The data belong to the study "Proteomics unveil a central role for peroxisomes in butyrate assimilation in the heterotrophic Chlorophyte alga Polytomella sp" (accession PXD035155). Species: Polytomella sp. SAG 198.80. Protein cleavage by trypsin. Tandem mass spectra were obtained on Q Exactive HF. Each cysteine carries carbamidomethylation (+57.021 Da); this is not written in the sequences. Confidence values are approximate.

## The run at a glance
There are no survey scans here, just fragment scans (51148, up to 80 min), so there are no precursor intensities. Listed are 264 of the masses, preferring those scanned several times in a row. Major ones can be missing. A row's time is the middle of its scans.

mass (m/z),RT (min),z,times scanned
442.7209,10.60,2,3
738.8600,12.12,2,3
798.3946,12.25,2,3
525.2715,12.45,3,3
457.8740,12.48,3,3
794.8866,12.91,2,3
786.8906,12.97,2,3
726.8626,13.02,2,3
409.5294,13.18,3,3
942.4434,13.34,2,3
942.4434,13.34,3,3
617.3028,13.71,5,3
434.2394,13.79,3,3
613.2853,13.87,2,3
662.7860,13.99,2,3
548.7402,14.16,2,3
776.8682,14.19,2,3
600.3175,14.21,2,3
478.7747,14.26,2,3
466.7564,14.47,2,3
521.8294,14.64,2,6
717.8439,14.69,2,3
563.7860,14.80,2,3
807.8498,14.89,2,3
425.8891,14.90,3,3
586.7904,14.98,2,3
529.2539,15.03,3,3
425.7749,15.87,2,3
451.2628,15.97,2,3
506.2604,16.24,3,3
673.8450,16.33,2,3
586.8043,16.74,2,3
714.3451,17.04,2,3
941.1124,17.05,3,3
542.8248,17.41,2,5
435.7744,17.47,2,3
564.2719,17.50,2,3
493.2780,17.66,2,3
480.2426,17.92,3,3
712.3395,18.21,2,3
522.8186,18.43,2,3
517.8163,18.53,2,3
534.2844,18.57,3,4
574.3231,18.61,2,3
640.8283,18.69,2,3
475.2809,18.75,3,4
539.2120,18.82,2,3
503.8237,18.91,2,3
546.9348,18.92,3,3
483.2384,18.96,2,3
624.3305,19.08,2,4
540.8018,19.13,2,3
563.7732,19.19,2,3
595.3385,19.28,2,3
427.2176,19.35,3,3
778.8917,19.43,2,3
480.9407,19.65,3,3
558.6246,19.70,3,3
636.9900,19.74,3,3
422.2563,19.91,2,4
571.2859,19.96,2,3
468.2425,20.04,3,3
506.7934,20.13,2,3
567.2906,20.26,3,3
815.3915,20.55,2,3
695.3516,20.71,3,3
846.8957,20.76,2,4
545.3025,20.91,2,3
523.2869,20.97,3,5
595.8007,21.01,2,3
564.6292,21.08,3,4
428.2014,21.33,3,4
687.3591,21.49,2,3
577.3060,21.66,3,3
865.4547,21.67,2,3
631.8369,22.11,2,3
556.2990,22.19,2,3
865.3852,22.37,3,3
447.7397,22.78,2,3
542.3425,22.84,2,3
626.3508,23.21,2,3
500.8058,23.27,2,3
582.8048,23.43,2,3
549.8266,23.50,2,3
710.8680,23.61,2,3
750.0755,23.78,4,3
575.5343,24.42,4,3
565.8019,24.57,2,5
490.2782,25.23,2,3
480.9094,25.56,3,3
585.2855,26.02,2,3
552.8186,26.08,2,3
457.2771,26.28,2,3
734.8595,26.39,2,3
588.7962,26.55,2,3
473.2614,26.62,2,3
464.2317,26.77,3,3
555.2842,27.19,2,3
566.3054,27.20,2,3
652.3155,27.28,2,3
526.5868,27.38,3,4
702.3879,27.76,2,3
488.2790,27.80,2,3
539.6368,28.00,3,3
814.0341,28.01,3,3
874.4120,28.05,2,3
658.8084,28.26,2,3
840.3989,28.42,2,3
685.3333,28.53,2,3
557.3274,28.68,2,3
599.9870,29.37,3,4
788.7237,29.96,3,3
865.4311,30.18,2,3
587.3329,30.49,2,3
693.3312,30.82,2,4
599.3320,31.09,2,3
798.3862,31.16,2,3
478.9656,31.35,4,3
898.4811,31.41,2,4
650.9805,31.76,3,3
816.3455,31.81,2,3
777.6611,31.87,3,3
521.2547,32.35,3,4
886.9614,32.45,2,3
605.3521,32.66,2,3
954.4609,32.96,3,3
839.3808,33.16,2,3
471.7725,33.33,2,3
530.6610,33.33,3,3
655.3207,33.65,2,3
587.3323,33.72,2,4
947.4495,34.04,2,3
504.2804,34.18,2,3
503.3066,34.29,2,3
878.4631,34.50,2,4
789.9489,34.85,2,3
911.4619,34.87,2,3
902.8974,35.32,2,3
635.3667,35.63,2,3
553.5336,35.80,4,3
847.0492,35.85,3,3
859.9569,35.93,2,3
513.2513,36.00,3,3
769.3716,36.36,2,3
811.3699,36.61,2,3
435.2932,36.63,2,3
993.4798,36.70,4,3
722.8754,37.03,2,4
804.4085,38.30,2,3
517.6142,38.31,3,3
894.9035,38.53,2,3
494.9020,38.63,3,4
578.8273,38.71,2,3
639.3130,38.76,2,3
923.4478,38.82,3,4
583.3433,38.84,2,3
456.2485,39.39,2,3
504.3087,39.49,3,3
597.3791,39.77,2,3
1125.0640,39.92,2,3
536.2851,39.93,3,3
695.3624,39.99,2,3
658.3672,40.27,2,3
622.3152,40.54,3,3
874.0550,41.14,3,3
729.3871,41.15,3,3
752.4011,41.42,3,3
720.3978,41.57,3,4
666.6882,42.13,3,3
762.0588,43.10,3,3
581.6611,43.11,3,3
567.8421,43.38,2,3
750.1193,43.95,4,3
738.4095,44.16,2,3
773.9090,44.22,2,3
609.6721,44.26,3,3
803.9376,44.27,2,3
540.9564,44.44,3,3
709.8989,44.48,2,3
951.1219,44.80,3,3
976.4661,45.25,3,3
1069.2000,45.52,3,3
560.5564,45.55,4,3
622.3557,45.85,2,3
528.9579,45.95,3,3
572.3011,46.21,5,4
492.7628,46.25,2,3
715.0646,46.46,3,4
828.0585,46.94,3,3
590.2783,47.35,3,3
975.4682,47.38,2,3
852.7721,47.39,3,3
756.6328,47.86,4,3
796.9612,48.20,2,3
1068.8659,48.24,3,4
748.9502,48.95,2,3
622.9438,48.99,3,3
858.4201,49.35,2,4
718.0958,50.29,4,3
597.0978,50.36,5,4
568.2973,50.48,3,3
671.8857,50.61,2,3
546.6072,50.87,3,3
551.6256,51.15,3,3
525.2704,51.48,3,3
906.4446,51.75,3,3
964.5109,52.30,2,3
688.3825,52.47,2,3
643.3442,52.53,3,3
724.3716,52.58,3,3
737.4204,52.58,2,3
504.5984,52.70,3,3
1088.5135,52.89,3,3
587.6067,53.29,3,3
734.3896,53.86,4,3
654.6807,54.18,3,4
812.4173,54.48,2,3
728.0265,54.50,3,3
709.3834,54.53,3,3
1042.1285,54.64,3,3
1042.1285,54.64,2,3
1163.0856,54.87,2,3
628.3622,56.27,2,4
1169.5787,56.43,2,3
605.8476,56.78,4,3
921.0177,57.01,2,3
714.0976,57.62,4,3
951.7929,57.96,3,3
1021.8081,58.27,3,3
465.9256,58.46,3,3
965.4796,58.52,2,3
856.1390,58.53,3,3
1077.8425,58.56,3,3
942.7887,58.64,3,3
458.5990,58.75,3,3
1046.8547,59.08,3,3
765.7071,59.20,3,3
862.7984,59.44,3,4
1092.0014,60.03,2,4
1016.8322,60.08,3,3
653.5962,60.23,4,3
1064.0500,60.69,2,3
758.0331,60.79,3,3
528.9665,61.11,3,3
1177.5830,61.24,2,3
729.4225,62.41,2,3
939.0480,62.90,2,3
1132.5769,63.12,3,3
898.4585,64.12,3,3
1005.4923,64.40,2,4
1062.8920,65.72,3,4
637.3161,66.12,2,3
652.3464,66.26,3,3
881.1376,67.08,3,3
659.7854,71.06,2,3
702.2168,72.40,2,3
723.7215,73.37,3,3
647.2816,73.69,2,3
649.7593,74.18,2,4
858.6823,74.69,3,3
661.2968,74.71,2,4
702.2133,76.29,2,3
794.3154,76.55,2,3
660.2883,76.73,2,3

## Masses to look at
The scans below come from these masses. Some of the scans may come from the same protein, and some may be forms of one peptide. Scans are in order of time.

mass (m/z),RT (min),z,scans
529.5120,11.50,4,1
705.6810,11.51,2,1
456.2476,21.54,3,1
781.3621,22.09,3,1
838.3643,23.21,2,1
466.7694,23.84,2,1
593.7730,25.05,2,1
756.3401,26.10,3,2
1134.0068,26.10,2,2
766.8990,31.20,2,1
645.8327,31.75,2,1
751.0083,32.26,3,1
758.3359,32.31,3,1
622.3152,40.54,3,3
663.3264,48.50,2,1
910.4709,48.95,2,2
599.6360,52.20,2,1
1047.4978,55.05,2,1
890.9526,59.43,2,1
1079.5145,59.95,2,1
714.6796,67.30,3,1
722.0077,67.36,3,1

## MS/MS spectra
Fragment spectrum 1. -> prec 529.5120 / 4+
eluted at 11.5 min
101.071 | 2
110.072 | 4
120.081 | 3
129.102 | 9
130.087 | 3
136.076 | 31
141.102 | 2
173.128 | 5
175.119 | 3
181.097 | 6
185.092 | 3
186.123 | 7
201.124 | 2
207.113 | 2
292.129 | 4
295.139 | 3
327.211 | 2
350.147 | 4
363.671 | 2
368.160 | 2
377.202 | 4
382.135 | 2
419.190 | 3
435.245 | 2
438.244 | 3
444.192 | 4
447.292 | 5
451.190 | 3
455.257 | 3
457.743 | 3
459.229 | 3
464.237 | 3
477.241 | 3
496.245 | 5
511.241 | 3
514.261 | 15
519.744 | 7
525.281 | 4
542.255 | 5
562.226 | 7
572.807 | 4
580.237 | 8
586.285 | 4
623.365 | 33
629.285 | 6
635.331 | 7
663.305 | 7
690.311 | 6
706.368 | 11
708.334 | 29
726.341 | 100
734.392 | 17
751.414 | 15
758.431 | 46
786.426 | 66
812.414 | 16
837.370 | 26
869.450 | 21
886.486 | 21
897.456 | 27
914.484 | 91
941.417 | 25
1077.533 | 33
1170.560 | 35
Peptide candidates:
* YQGIRPAAGYPSQPDHTEK	0.99
Protein: Methionine synthase (PPAR00522_LOCUS3576, A0A7S0UST1, Polytomella parva)
Peaks accounted for:
726.341 y6
914.484 b9
786.426 b7
758.431 a7
1077.533 b10
136.076 immonium Y
708.334 y6-H2O
897.456 b9-NH3
837.370 y7-NH3
941.417 y8
886.486 a9
514.261 y4
129.102 y1-H2O
580.237 int. PDHTE
519.744 y9(2+)
629.285 y5
496.245 y4-H2O
292.129 b2
110.072 immonium H
350.147 int. PDH
377.202 y3
419.190 y7-NH3(2+)
511.241 y9-NH3(2+)
185.092 int. PS
451.190 int. PDHT
457.743 b9(2+)
130.087 y1-NH3
363.671 y6(2+)
101.071 immonium Q
327.211 int. GIR

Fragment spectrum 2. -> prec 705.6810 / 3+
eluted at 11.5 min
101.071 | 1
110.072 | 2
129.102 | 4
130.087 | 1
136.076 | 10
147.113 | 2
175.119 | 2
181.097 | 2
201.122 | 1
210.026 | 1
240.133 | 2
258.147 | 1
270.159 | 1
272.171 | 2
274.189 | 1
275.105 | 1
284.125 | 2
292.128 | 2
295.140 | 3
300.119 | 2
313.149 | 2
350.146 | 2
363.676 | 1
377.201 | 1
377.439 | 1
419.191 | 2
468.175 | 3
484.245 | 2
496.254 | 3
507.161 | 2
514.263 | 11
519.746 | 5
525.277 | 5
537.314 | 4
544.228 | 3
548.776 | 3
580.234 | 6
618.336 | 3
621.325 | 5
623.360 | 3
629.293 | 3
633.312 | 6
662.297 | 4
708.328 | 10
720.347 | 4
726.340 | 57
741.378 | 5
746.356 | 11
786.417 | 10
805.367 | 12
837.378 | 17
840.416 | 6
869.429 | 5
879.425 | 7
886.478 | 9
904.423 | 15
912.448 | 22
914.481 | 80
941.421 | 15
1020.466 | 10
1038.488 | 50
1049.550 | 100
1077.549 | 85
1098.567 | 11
Same neutral mass as scan 1, at another charge and at about the same time. Recurring here: scan 1's b10, y3, y4, y5, y6, y6(2+), y8 and y9(2+).
Peptide candidates:
* YQGIRPAAGYPSQPDHTEK	0.99
Protein: Methionine synthase (PPAR00522_LOCUS3576, A0A7S0UST1, Polytomella parva)
Peaks accounted for:
1049.550 a10
1077.549 b10
914.481 b9
726.340 y6
1038.488 y9
912.448 y17(2+)
837.378 y7-NH3
941.421 y8
514.263 y4
1020.466 y9-H2O
786.417 b7
136.076 immonium Y
708.328 y6-H2O
580.234 int. PDHTE
519.746 y9(2+)
129.102 y1-H2O
496.254 y4-H2O
618.336 b5
629.293 y5
295.140 int. PSQ-H2O
313.149 int. PSQ
419.191 y7-NH3(2+)
292.128 b2
147.113 y1
350.146 int. PDH
110.072 immonium H
240.133 int. PAA
377.201 y3
363.676 y6(2+)
130.087 y1-NH3
258.147 y2-H2O
101.071 immonium Q
275.105 b2-NH3

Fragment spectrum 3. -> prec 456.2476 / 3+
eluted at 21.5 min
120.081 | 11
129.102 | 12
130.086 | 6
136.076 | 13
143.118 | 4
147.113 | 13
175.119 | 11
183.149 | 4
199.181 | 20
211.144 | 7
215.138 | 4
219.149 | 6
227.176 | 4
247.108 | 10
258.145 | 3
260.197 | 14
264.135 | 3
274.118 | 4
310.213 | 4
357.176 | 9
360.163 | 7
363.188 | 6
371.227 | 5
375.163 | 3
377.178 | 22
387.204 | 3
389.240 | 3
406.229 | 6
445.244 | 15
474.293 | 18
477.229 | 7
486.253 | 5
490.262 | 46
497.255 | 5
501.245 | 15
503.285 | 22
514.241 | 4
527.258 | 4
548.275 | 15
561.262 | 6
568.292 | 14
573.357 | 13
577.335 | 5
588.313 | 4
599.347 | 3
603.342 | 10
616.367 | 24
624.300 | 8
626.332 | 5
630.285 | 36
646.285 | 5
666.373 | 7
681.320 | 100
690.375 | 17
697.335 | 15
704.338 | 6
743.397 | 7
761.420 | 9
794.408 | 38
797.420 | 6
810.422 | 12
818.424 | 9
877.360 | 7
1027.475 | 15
Peptide candidates:
* ILLGCIEAHANR	0.90
Protein: tRNA (guanine(26)-N(2))-dimethyltransferase (PPAR00522_LOCUS9927, A0A7S0UWQ1, Polytomella parva)
Peaks accounted for:
199.181 a2
697.335 y6
1027.475 y9
568.292 y5
810.422 y7
175.119 y1
497.255 y4
514.241 y9(2+)
227.176 b2

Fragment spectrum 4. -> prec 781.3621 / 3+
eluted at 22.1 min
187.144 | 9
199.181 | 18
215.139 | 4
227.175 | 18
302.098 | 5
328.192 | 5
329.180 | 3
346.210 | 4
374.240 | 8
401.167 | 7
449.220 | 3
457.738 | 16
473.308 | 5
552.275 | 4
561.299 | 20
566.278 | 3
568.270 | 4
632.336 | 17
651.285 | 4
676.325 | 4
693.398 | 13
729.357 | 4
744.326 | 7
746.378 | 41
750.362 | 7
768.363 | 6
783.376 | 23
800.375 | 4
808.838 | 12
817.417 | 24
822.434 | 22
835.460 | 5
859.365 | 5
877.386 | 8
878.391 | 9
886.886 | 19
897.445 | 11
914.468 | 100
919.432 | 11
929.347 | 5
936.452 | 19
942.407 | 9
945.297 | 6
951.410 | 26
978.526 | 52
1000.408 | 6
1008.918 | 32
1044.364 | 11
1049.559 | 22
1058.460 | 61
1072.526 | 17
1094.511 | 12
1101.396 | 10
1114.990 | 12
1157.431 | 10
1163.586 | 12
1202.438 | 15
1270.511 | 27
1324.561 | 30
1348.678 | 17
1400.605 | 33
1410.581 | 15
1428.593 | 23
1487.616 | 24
Peptide candidates:
* ILVDEGVEYDDGTPANASQQAK with a sodium ion in place of a proton (+21.982 Da); the site is not settled	0.90
Protein: Cytochrome c domain-containing protein (PPAR00522_LOCUS13016, A0A7S0V9L0, Polytomella parva)
Peaks accounted for:
914.468 y9
1058.460 y20(2+)
746.378 y7
1008.918 y19(2+)
1324.561 y13
951.410 y18(2+)
817.417 y8
1487.616 y14
1428.593 b13
561.299 y5
886.886 y17(2+)
199.181 a2
227.175 b2
632.336 y6
1072.526 y11
457.738 y9(2+)
1410.581 b13-H2O
808.838 y15(2+)
1114.990 y21(2+)
897.445 y9-NH3
878.391 y17-NH3(2+)
942.407 y18-H2O(2+)
401.167 int. VDEG
744.326 y14(2+)
1000.408 y19-NH3(2+)
302.098 int. DEG
729.357 y7-NH3
800.375 y8-NH3
346.210 y3
449.220 y9-NH3(2+)
329.180 y3-NH3

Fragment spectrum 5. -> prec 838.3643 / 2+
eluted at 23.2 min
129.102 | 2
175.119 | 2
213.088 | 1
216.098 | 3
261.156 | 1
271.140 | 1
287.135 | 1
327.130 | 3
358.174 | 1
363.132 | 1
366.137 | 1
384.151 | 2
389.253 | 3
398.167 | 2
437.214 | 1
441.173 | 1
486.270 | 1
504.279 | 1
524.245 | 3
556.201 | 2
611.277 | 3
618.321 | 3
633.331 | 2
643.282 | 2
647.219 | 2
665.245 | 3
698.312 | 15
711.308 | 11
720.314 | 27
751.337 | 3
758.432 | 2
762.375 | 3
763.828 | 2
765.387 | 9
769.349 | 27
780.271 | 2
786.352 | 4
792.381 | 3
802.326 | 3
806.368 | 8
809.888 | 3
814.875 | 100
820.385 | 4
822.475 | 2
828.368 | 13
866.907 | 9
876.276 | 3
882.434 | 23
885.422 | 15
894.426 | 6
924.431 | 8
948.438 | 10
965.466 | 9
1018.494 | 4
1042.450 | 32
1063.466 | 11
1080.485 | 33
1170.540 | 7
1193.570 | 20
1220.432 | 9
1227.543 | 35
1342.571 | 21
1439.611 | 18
Peptide candidates:
* FSPDGQCLASSSFDR selected as M+2	0.99
Protein: Uncharacterized protein (PPAR00522_LOCUS9260, A0A7S0UYK4, Polytomella parva)
Peaks accounted for:
1227.543 y11
1042.450 y9
720.314 y13(2+)
769.349 y7
882.434 y8
1342.571 y12
1439.611 y13
698.312 y6
828.368 precursor-H2O(2+)
711.308 y13-H2O(2+)
611.277 y5
751.337 y7-H2O
524.245 y4
175.119 y1
763.828 y14(2+)
398.167 int. PDGQ
213.088 int. PD
437.214 y3

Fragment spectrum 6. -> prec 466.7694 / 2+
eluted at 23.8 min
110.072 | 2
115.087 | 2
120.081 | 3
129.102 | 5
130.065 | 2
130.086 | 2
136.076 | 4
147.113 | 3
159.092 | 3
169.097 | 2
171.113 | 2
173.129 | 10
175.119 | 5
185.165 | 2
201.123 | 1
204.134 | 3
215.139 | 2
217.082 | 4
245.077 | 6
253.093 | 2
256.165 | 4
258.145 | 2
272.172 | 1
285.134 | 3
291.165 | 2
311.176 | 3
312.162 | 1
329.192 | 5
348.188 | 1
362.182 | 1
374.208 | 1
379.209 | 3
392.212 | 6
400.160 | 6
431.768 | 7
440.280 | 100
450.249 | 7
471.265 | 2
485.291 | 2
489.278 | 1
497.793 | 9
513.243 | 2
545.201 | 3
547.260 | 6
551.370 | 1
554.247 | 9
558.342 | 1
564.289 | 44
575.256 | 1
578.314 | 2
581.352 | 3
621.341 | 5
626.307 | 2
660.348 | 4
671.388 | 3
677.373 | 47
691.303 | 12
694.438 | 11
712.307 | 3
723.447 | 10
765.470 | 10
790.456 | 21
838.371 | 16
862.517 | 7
Peptide candidates:
* AALLNAGFR	0.99
Protein: tRNA (guanine(26)-N(2))-dimethyltransferase (PPAR00522_LOCUS9927, A0A7S0UWQ1, Polytomella parva)
Peaks accounted for:
677.373 y6
564.289 y5
790.456 y7
450.249 y4
547.260 y5-NH3
175.119 y1
660.348 y6-NH3
256.165 b3
379.209 y3
120.081 immonium F
115.087 a2
362.182 y3-NH3

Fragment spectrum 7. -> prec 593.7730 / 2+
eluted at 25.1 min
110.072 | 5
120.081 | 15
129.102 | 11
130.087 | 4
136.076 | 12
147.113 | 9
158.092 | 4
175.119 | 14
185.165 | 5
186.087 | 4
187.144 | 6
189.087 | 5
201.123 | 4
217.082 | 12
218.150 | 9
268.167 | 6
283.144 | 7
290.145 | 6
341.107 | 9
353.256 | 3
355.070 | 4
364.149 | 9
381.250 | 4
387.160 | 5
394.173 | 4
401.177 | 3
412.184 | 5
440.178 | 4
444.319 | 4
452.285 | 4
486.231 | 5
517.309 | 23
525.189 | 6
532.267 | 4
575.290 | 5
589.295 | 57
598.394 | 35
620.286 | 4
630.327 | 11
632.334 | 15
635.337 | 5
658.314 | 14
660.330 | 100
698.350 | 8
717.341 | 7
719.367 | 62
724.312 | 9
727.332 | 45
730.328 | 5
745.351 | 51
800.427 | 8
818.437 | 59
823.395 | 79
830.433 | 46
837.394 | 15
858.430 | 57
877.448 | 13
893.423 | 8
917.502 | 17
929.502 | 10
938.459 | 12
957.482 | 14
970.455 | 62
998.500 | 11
Peptide candidates:
* TDFYAGLEDR	0.99
Protein: Methionine synthase (PPAR00522_LOCUS3576, A0A7S0UST1, Polytomella parva)
Peaks accounted for:
660.330 y6
823.395 y7
970.455 y8
589.295 y5
120.081 immonium F
175.119 y1
136.076 immonium Y
217.082 b2
364.149 b3
290.145 y2
189.087 a2
158.092 y1-NH3
532.267 y4
401.177 y3-H2O
Probably co-isolated: RDDVTASLVVSDQTLR, charge 3, m/z 592.32; its peaks: b3 387.160, b4 486.231, y4 517.309, y5 632.334, b6 658.314, y6 719.367, b7 745.351, y7 818.437, b8 858.430, y8 917.502

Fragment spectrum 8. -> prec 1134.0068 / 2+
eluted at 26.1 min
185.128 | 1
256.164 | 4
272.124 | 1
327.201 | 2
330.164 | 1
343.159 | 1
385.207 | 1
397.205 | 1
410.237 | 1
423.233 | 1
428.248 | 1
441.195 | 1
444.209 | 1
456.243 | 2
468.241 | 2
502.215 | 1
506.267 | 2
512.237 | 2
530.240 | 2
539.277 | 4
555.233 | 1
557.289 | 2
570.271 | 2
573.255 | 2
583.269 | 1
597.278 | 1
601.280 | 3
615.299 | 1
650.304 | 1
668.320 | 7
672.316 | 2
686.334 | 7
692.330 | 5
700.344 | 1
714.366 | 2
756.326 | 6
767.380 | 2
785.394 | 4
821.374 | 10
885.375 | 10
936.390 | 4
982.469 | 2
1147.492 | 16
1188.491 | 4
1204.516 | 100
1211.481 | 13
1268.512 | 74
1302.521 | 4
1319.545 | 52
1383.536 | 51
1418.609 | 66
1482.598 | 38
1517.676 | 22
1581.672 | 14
Peptide candidates:
* ALAAETEVVDGPNDEGEM[+15.9949]FTR	0.99
Protein: Cytochrome c domain-containing protein (PPAR00522_LOCUS13016, A0A7S0V9L0, Polytomella parva)
Peaks accounted for:
1204.516 y11-CH4SO
1268.512 y11
1418.609 y13-CH4SO
1319.545 y12-CH4SO
1383.536 y12
1482.598 y13
1517.676 y14-CH4SO
1147.492 y10-CH4SO
1581.672 y14
1211.481 y10
821.374 y7-CH4SO
885.375 y7
668.320 b7-H2O
686.334 b7
756.326 y6
692.330 y6-CH4SO
785.394 b8
539.277 b6-H2O
256.164 b3
557.289 b6
570.271 y4
767.380 b8-H2O
456.243 b5
327.201 b4
506.267 y4-CH4SO
185.128 b2
330.164 int. TEV
272.124 int. AAE
428.248 a5
385.207 int. LAAE
423.233 y3

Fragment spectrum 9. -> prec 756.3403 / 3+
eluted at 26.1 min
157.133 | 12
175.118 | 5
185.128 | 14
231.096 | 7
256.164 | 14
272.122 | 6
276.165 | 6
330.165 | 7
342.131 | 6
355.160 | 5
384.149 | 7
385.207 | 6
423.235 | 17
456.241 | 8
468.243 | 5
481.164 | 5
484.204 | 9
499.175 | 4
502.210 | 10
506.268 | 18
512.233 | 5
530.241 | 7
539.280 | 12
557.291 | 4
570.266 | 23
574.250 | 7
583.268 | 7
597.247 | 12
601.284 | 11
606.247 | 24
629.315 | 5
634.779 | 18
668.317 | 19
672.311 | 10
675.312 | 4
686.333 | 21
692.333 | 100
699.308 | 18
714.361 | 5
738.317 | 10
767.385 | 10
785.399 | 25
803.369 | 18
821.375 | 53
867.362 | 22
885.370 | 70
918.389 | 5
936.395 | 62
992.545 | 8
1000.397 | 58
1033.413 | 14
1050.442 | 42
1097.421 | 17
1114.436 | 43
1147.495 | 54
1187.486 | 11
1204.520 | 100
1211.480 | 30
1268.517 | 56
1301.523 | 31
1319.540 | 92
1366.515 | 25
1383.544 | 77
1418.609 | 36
The same neutral mass as scan 8, in a different charge state and at about the same time. Recurring here: that scan's b7, b8, y3, y4, y7, y10, y11 and y12.
Peptide candidates:
* ALAAETEVVDGPNDEGEM[+15.9949]FTR	0.99
Protein: Cytochrome c domain-containing protein (PPAR00522_LOCUS13016, A0A7S0V9L0, Polytomella parva)
Peaks accounted for:
1204.520 y11-CH4SO
692.333 y6-CH4SO
1319.540 y12-CH4SO
1383.544 y12
885.370 y7
936.395 y8-CH4SO
1000.397 y8
1268.517 y11
1147.495 y10-CH4SO
821.375 y7-CH4SO
1114.436 y9
1050.442 y9-CH4SO
1418.609 y13-CH4SO
1211.480 y10
1366.515 y12-NH3
785.399 b8
606.247 y10(2+)
570.266 y4
867.362 y7-H2O
686.333 b7
668.317 b7-H2O
699.308 y5
506.268 y4-CH4SO
1097.421 y9-NH3
423.235 y3
185.128 b2
256.164 b3
539.280 b6-H2O
597.247 y10-H2O(2+)
157.133 a2
767.385 b8-H2O
738.317 y6-H2O
456.241 b5
574.250 y10-CH4SO(2+)
384.149 int. DGPN
330.165 int. TEV
231.096 int. ET
276.165 y2
272.122 int. AAE
385.207 int. LAAE
175.118 y1
557.291 b6

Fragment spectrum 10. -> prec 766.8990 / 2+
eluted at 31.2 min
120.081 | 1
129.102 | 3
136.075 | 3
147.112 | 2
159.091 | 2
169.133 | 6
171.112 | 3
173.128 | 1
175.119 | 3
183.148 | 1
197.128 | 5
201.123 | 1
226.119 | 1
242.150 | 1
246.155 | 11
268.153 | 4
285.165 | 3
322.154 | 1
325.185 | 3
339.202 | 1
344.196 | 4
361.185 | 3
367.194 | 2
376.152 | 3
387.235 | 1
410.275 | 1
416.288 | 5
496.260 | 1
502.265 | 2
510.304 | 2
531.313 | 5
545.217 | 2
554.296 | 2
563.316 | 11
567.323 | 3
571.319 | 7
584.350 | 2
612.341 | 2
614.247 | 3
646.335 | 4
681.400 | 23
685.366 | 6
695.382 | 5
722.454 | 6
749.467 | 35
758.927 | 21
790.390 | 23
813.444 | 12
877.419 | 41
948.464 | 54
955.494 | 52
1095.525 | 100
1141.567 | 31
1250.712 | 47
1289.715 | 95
Peptide candidates:
* IGAPVFASGSDDGLVK	0.99
Protein: Uncharacterized protein (PPAR00522_LOCUS9260, A0A7S0UYK4, Polytomella parva)
Peaks accounted for:
1095.525 y11
948.464 y10
877.419 y9
790.390 y8
531.313 y5
416.288 y4
344.196 int. PVF
646.335 y6
567.323 b6-H2O
129.102 y1-H2O
325.185 int. GAPV
171.112 b2
502.265 int. PVFAS
147.112 y1
226.119 int. GAP
120.081 immonium F
339.202 b4
242.150 b3

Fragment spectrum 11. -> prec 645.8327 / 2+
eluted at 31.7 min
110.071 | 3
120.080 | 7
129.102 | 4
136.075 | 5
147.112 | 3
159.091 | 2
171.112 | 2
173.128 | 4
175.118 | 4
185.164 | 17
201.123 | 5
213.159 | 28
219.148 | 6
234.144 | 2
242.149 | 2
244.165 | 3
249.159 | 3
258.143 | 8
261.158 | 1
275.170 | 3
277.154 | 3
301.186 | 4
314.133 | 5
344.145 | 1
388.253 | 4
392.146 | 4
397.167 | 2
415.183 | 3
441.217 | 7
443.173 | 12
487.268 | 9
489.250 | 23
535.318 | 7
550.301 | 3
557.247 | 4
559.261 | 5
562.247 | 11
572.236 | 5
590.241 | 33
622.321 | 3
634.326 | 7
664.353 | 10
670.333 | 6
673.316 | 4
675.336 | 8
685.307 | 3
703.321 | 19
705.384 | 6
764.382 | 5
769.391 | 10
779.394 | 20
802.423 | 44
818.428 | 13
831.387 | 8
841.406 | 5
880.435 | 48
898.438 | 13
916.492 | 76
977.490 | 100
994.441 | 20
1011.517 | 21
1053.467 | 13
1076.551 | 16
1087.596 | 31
Peptide candidates:
* FVQNPAFWGPK	0.90
Protein: tRNA (guanine(26)-N(2))-dimethyltransferase (PPAR00522_LOCUS9927, A0A7S0UWQ1, Polytomella parva)
Peaks accounted for:
802.423 y7
489.250 b4
487.268 y4
634.326 y5
120.080 immonium F
219.148 a2
705.384 y6
301.186 y3
129.102 y1-H2O
147.112 y1
244.165 y2
159.091 immonium W

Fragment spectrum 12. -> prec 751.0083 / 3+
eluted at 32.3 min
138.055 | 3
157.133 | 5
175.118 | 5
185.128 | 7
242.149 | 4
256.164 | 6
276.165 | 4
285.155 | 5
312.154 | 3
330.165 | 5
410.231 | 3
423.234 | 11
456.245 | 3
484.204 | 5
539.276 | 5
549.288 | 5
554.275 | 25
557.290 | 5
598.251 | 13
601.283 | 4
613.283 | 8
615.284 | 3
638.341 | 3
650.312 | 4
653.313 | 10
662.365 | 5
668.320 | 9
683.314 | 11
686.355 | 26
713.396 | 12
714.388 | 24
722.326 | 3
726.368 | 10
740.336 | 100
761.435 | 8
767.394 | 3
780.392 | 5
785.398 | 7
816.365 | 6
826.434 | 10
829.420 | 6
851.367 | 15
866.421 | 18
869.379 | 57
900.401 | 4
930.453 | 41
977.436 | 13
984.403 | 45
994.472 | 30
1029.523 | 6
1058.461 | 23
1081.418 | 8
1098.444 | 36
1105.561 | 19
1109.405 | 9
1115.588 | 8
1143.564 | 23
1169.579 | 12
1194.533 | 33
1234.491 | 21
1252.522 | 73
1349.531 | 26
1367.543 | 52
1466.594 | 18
Against scan 8, the neutral mass is about 16.00 Da lighter. The peaks in common include scan 8's b2, b3, b5, b6, b8 and y3. Moved by the same mass: that scan's y4 to 554.275, y6 to 740.336, y7 to 869.379, y11 to 1252.522, y12 to 1367.543.
Peptide candidates:
* ALAAETEVVDGPNDEGEMFTR	0.99
Protein: Cytochrome c domain-containing protein (PPAR00522_LOCUS13016, A0A7S0V9L0, Polytomella parva)
Peaks accounted for:
740.336 y6
1252.522 y11
869.379 y7
1367.543 y12
984.403 y8
1098.444 y9
1349.531 y12-H2O
554.275 y4
851.367 y7-H2O
598.251 y10(2+)
423.234 y3
683.314 y5
668.320 b7-H2O
1081.418 y9-NH3
785.398 b8
185.128 b2
256.164 b3
539.276 b6-H2O
557.290 b6
330.165 int. TEV
175.118 y1
157.133 a2
276.165 y2
456.245 b5
312.154 int. TEV-H2O
767.394 b8-H2O
722.326 y6-H2O

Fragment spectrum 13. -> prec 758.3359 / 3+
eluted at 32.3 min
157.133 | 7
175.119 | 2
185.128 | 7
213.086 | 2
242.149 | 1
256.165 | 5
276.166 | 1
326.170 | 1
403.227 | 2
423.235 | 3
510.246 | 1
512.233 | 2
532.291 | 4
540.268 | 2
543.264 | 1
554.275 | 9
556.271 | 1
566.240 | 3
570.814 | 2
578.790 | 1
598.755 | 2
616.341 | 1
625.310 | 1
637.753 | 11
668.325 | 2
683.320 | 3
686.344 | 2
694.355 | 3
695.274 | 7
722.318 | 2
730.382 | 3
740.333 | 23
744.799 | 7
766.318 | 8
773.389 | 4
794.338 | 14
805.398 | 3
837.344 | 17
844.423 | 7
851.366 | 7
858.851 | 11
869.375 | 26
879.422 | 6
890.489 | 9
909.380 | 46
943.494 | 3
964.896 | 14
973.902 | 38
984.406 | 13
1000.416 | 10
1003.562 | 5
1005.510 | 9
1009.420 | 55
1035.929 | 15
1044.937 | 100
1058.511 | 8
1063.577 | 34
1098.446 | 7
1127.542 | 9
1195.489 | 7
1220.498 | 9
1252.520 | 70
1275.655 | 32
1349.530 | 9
Compared with scan 12, this peptide measures about 21.98 Da heavier. The peaks in common include scan 12's y3, y4, y5, y6, y7, y8, y9 and y11.
Peptide candidates:
* ALAAETEVVDGPNDEGEMFTR plus a sodium ion in place of a proton (+21.982 Da), site not determined	0.90
Protein: Cytochrome c domain-containing protein (PPAR00522_LOCUS13016, A0A7S0V9L0, Polytomella parva)
Peaks accounted for:
1044.937 y19(2+)
1252.520 y11
1009.420 y18(2+)
909.380 y16(2+)
973.902 y17(2+)
869.375 y7
740.333 y6
1035.929 y19-H2O(2+)
964.896 y17-H2O(2+)
794.338 y14(2+)
984.406 y8
858.851 y15(2+)
1000.416 y18-H2O(2+)
554.275 y4
695.274 y12(2+)
744.799 y13(2+)
851.366 y7-H2O
1098.446 y9
185.128 b2
1195.489 y10
157.133 a2
256.165 b3
423.235 y3
683.320 y5
668.325 b7-H2O
175.119 y1
722.318 y6-H2O
276.166 y2

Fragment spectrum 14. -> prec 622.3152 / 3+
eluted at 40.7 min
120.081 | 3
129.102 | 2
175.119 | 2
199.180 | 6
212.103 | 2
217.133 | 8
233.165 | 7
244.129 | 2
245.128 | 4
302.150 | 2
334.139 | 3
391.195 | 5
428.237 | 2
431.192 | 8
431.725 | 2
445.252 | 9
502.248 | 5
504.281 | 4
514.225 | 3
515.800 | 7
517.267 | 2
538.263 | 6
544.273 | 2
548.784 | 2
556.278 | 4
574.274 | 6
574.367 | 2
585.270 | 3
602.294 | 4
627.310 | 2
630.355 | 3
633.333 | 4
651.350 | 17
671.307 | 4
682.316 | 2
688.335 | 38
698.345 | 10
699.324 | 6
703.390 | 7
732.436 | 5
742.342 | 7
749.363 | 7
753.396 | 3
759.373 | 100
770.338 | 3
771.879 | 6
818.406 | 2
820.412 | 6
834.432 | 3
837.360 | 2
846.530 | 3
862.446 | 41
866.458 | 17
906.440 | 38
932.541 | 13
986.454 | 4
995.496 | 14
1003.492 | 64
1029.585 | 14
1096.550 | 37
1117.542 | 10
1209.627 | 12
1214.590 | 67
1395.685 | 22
Peptide candidates:
* LFDKFPNPFANEQAAR	0.99
Protein: Cytochrome c domain-containing protein (PPAR00522_LOCUS13016, A0A7S0V9L0, Polytomella parva)
Peaks accounted for:
759.373 y7
1214.590 y11
1003.492 y9
862.446 b7
688.335 y6
906.440 y8
651.350 b5
1117.542 y10
445.252 y4
217.133 int. FP-CO
233.165 a2
742.342 y7-NH3
538.263 int. FDKF
391.195 int. FDK
502.248 y9(2+)
245.128 int. FP
556.278 y5-H2O
504.281 b4
633.333 b5-H2O
671.307 y6-NH3
120.081 immonium F
244.129 b4-NH3(2+)
212.103 int. PN
431.725 b7(2+)
175.119 y1
Probably co-isolated: IIPFGEITEYEKEGLK, charge 3, m/z 622.67; its peaks: y7 866.458, y8 995.496, y9 1096.550, y10 1209.627

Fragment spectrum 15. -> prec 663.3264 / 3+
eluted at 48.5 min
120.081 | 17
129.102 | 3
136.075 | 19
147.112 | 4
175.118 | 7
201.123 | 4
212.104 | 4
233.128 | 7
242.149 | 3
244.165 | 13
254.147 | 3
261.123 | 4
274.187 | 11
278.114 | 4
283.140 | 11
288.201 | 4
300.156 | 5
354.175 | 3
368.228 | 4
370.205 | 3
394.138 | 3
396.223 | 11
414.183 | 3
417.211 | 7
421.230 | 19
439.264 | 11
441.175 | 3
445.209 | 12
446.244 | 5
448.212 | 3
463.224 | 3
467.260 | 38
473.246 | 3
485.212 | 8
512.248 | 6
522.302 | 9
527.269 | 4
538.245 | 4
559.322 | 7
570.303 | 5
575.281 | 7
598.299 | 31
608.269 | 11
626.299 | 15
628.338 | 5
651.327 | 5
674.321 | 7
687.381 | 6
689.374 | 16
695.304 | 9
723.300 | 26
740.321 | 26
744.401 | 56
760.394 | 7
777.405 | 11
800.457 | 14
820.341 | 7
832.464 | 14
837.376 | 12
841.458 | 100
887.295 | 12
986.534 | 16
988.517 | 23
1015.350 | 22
Peptide candidates:
* EGLYYNPYFPGGAIAMPK	0.99
Protein: Cytochrome c domain-containing protein (PPAR00522_LOCUS13016, A0A7S0V9L0, Polytomella parva)
Peaks accounted for:
841.458 y9
744.401 y8
467.260 int. PGGAIA
740.321 b6
723.300 b6-NH3
988.517 y10
136.075 immonium Y
421.230 y9(2+)
120.081 immonium F
244.165 y2
445.209 b4-H2O
837.376 b7
608.269 b5-H2O
283.140 int. PGGA
396.223 int. PGGAI
233.128 int. PY-CO
559.322 y5
820.341 b7-NH3
687.381 y7
446.244 y4
300.156 b3
278.114 int. YN
261.123 int. PY
212.104 int. NP
147.112 y1
441.175 int. YYN
463.224 b4
129.102 y1-H2O
242.149 int. GAI

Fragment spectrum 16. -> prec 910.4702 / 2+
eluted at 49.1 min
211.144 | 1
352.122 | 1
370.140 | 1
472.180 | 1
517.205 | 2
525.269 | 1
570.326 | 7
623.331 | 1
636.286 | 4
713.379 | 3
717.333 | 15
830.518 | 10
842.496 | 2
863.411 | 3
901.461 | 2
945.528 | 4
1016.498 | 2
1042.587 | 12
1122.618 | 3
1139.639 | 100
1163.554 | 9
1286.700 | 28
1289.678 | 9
Peptide candidates:
* FSNGGAFPPDLSLITGAR	0.90
Protein: Cytochrome c domain-containing protein (PPAR00522_LOCUS13016, A0A7S0V9L0, Polytomella parva)
Peaks accounted for:
1139.639 y11
1286.700 y12
1042.587 y10
830.518 y8
570.326 y11(2+)
945.528 y9
1122.618 y11-NH3
901.461 precursor-H2O(2+)
517.205 b6-NH3

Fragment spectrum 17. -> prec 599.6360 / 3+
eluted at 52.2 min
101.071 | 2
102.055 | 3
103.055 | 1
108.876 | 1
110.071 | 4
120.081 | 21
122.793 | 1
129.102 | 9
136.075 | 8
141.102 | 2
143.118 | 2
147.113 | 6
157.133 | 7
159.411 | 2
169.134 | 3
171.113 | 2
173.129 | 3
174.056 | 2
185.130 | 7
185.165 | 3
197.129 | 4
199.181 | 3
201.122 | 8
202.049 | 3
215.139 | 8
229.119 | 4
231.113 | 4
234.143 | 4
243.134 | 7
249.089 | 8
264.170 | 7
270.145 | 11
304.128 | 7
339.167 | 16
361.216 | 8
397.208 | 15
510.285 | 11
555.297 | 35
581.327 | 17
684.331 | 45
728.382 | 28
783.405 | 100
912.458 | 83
Peptide candidates:
* ALFM[+15.9949]TALM[+15.9949]TGFAIYSK	0.90
Protein: Cytochrome c domain-containing protein (PPAR00522_LOCUS13016, A0A7S0V9L0, Polytomella parva)
Peaks accounted for:
120.081 immonium F
581.327 y5
397.208 y3
510.285 y4
129.102 y1-H2O
136.075 immonium Y
157.133 a2
185.130 b2
147.113 y1
234.143 y2

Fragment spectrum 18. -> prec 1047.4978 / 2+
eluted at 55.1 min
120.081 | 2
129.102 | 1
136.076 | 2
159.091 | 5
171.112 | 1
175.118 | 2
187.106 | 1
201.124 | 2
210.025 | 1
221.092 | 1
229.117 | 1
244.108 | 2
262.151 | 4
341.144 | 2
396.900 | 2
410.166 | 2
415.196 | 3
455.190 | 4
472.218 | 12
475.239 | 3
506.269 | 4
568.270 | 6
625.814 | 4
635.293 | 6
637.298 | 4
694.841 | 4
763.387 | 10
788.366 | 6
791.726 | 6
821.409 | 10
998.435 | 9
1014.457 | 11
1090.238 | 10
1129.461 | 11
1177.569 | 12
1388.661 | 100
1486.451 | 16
Peptide candidates:
* DLWGYAPNENLSVEDMLK	0.90
Protein: Methionine synthase (PPAR00522_LOCUS3576, A0A7S0UST1, Polytomella parva)
Peaks accounted for:
1388.661 y12
1177.569 y10
472.218 b4
821.409 y7
568.270 int. PNENL
635.293 b5
159.091 immonium W
455.190 int. PNEN
694.841 y12(2+)
637.298 y11-H2O(2+)
506.269 y4
415.196 b3
136.076 immonium Y
201.124 a2
341.144 int. PNE
244.108 int. WG
229.117 b2
129.102 y1-H2O
187.106 int. SV
221.092 int. GY

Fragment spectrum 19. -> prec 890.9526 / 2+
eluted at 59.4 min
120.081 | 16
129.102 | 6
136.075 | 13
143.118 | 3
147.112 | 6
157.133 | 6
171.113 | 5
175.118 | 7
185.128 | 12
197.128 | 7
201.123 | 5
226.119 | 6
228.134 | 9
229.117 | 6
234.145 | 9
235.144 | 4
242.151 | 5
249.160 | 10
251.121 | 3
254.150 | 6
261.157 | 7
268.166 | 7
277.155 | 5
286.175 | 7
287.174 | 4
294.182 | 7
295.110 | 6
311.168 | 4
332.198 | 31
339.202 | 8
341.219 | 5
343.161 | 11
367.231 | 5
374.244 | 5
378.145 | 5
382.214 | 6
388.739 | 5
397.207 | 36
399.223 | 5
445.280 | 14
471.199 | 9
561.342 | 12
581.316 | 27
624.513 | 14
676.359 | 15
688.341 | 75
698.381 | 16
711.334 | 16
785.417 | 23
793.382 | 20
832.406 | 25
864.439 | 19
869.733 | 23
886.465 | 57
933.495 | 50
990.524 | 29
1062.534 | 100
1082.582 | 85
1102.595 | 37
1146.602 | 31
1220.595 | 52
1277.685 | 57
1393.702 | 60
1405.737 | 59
Relative to scan 17, this peptide measures about 16.00 Da lighter. Shared peaks include that scan's b2, y1, y2 and y3.
Peptide candidates:
* ALFMTALM[+15.9949]TGFAIYSK	0.95
Protein: Cytochrome c domain-containing protein (PPAR00522_LOCUS13016, A0A7S0V9L0, Polytomella parva)
Peaks accounted for:
1082.582 y10-CH4SO
886.465 y8
397.207 y3
332.198 b3
785.417 y7
120.081 immonium F
136.075 immonium Y
185.128 b2
234.145 y2
157.133 a2
129.102 y1-H2O
147.112 y1

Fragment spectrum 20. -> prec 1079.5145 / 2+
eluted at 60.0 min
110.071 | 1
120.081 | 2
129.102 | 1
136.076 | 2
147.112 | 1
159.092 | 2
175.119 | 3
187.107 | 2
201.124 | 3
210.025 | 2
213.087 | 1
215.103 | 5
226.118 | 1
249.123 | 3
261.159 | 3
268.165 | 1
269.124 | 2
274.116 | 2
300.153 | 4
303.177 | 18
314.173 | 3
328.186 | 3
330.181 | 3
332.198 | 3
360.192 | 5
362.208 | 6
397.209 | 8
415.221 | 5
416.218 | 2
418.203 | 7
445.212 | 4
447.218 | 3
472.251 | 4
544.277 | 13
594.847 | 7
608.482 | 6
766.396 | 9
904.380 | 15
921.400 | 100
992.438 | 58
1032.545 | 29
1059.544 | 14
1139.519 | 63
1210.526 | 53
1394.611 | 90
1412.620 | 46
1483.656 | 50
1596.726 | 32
Peptide candidates:
* DVVTFLAW[+15.9949]AFAPYQDDQR	0.90
Protein: Cytochrome c domain-containing protein (PPAR00522_LOCUS13016, A0A7S0V9L0, Polytomella parva)
Peaks accounted for:
921.400 y7
1394.611 y11-H2O
1139.519 y9
992.438 y8
1210.526 y10
1483.656 y12
1412.620 y11
1596.726 y13
303.177 y2
904.380 y7-NH3
544.277 b5-H2O
397.209 b4-H2O
418.203 y3
362.208 int. TFL
215.103 b2
415.221 b4
249.123 int. TF
175.119 y1
332.198 int. FLA
314.173 b3
201.124 int. VT
261.159 int. FL
187.107 a2
136.076 immonium Y
120.081 immonium F
274.116 int. AW[+15.9949]
159.092 immonium W

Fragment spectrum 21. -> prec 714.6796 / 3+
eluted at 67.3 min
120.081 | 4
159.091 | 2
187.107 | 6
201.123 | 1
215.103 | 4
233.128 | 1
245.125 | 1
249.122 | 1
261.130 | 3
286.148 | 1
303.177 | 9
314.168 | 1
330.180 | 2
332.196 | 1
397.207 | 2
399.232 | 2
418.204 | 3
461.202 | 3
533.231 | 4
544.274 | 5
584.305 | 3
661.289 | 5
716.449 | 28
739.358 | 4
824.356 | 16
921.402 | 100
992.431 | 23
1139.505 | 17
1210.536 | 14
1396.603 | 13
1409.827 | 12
Compared with scan 20, the neutral mass is about 16.00 Da lighter. Recurring here: scan 20's b2, b3, y2, y3, y7, y8, y9 and y10. Moved by the same mass: scan 20's y11 to 1396.603.
Peptide candidates:
* DVVTFLAWAFAPYQDDQR	0.99
Protein: Cytochrome c domain-containing protein (PPAR00522_LOCUS13016, A0A7S0V9L0, Polytomella parva)
Peaks accounted for:
921.402 y7
992.431 y8
1139.505 y9
824.356 y6
1210.536 y10
1396.603 y11
303.177 y2
187.107 a2
544.274 b5-H2O
661.289 y5
215.103 b2
533.231 y4
120.081 immonium F
461.202 y7(2+)
418.204 y3
397.207 b4-H2O
159.091 immonium W
332.196 int. FLA
286.148 y2-NH3
314.168 b3
249.122 int. TF
201.123 int. VT

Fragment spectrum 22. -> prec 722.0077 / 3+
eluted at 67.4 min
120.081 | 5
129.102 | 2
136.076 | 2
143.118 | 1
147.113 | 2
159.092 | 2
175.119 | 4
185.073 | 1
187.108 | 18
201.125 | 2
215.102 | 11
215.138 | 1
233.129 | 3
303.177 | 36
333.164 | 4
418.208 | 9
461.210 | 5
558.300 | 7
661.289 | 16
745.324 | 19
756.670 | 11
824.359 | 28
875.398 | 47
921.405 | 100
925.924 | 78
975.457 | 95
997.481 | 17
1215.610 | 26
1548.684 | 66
Peptide candidates: no confident match

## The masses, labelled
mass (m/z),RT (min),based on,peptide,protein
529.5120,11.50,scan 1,YQGIRPAAGYPSQPDHTEK,Methionine synthase (A0A7S0UST1)
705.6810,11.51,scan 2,YQGIRPAAGYPSQPDHTEK,Methionine synthase (A0A7S0UST1)
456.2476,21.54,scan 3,ILLGCIEAHANR,tRNA (guanine(26)-N(2))-dimethyltransferase (A0A7S0UWQ1)
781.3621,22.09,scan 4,"ILVDEGVEYDDGTPANASQQAK and a sodium ion in place of a proton (+21.982 Da), position not fixed by the fragments",Cytochrome c domain-containing protein (A0A7S0V9L0)
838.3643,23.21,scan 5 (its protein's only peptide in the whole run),FSPDGQCLASSSFDR selected as M+2,Uncharacterized protein (A0A7S0UYK4) (rests on one peptide)
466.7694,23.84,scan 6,AALLNAGFR,tRNA (guanine(26)-N(2))-dimethyltransferase (A0A7S0UWQ1)
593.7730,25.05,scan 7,TDFYAGLEDR,Methionine synthase (A0A7S0UST1)
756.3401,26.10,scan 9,ALAAETEVVDGPNDEGEM[+15.9949]FTR,Cytochrome c domain-containing protein (A0A7S0V9L0)
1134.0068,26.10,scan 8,ALAAETEVVDGPNDEGEM[+15.9949]FTR,Cytochrome c domain-containing protein (A0A7S0V9L0)
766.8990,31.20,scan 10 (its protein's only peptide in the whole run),IGAPVFASGSDDGLVK,Uncharacterized protein (A0A7S0UYK4) (rests on one peptide)
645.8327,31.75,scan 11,FVQNPAFWGPK,tRNA (guanine(26)-N(2))-dimethyltransferase (A0A7S0UWQ1)
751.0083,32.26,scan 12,ALAAETEVVDGPNDEGEMFTR,Cytochrome c domain-containing protein (A0A7S0V9L0)
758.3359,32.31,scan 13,"ALAAETEVVDGPNDEGEMFTR, carrying a sodium ion in place of a proton (+21.982 Da) at an undetermined site",Cytochrome c domain-containing protein (A0A7S0V9L0)
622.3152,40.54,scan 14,LFDKFPNPFANEQAAR,Cytochrome c domain-containing protein (A0A7S0V9L0)
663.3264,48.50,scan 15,EGLYYNPYFPGGAIAMPK,Cytochrome c domain-containing protein (A0A7S0V9L0)
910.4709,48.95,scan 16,FSNGGAFPPDLSLITGAR,Cytochrome c domain-containing protein (A0A7S0V9L0)
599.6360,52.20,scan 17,ALFM[+15.9949]TALM[+15.9949]TGFAIYSK,Cytochrome c domain-containing protein (A0A7S0V9L0)
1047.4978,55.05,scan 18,DLWGYAPNENLSVEDMLK,Methionine synthase (A0A7S0UST1)
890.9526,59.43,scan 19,ALFMTALM[+15.9949]TGFAIYSK,Cytochrome c domain-containing protein (A0A7S0V9L0)
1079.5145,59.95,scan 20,DVVTFLAW[+15.9949]AFAPYQDDQR,Cytochrome c domain-containing protein (A0A7S0V9L0)
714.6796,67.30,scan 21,DVVTFLAWAFAPYQDDQR,Cytochrome c domain-containing protein (A0A7S0V9L0)
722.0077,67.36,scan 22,unassigned,-

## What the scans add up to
- Scans 1, 2, 7 and 18: 3 peptides of Methionine synthase (PPAR00522_LOCUS3576, A0A7S0UST1, Polytomella parva). These scans cover residues 326-335, 565-582 and 585-603 of its 680 residues.
- Scans 3, 6 and 11: 3 peptides of tRNA (guanine(26)-N(2))-dimethyltransferase (PPAR00522_LOCUS9927, A0A7S0UWQ1, Polytomella parva). These scans cover residues 255-266, 430-438 and 514-524 of its 554 residues.
- Scans 4, 8, 9, 12, 13, 14, 15, 16, 17, 19, 20 and 21: 7 peptides of Cytochrome c domain-containing protein (PPAR00522_LOCUS13016, A0A7S0V9L0, Polytomella parva). These scans cover residues 131-151, 155-188, 213-270 and 276-291 of its 309 residues.
- Scans 5 and 10: 2 peptides of Uncharacterized protein (PPAR00522_LOCUS9260, A0A7S0UYK4, Polytomella parva). These scans cover residues 65-79 and 153-168 of its 239 residues.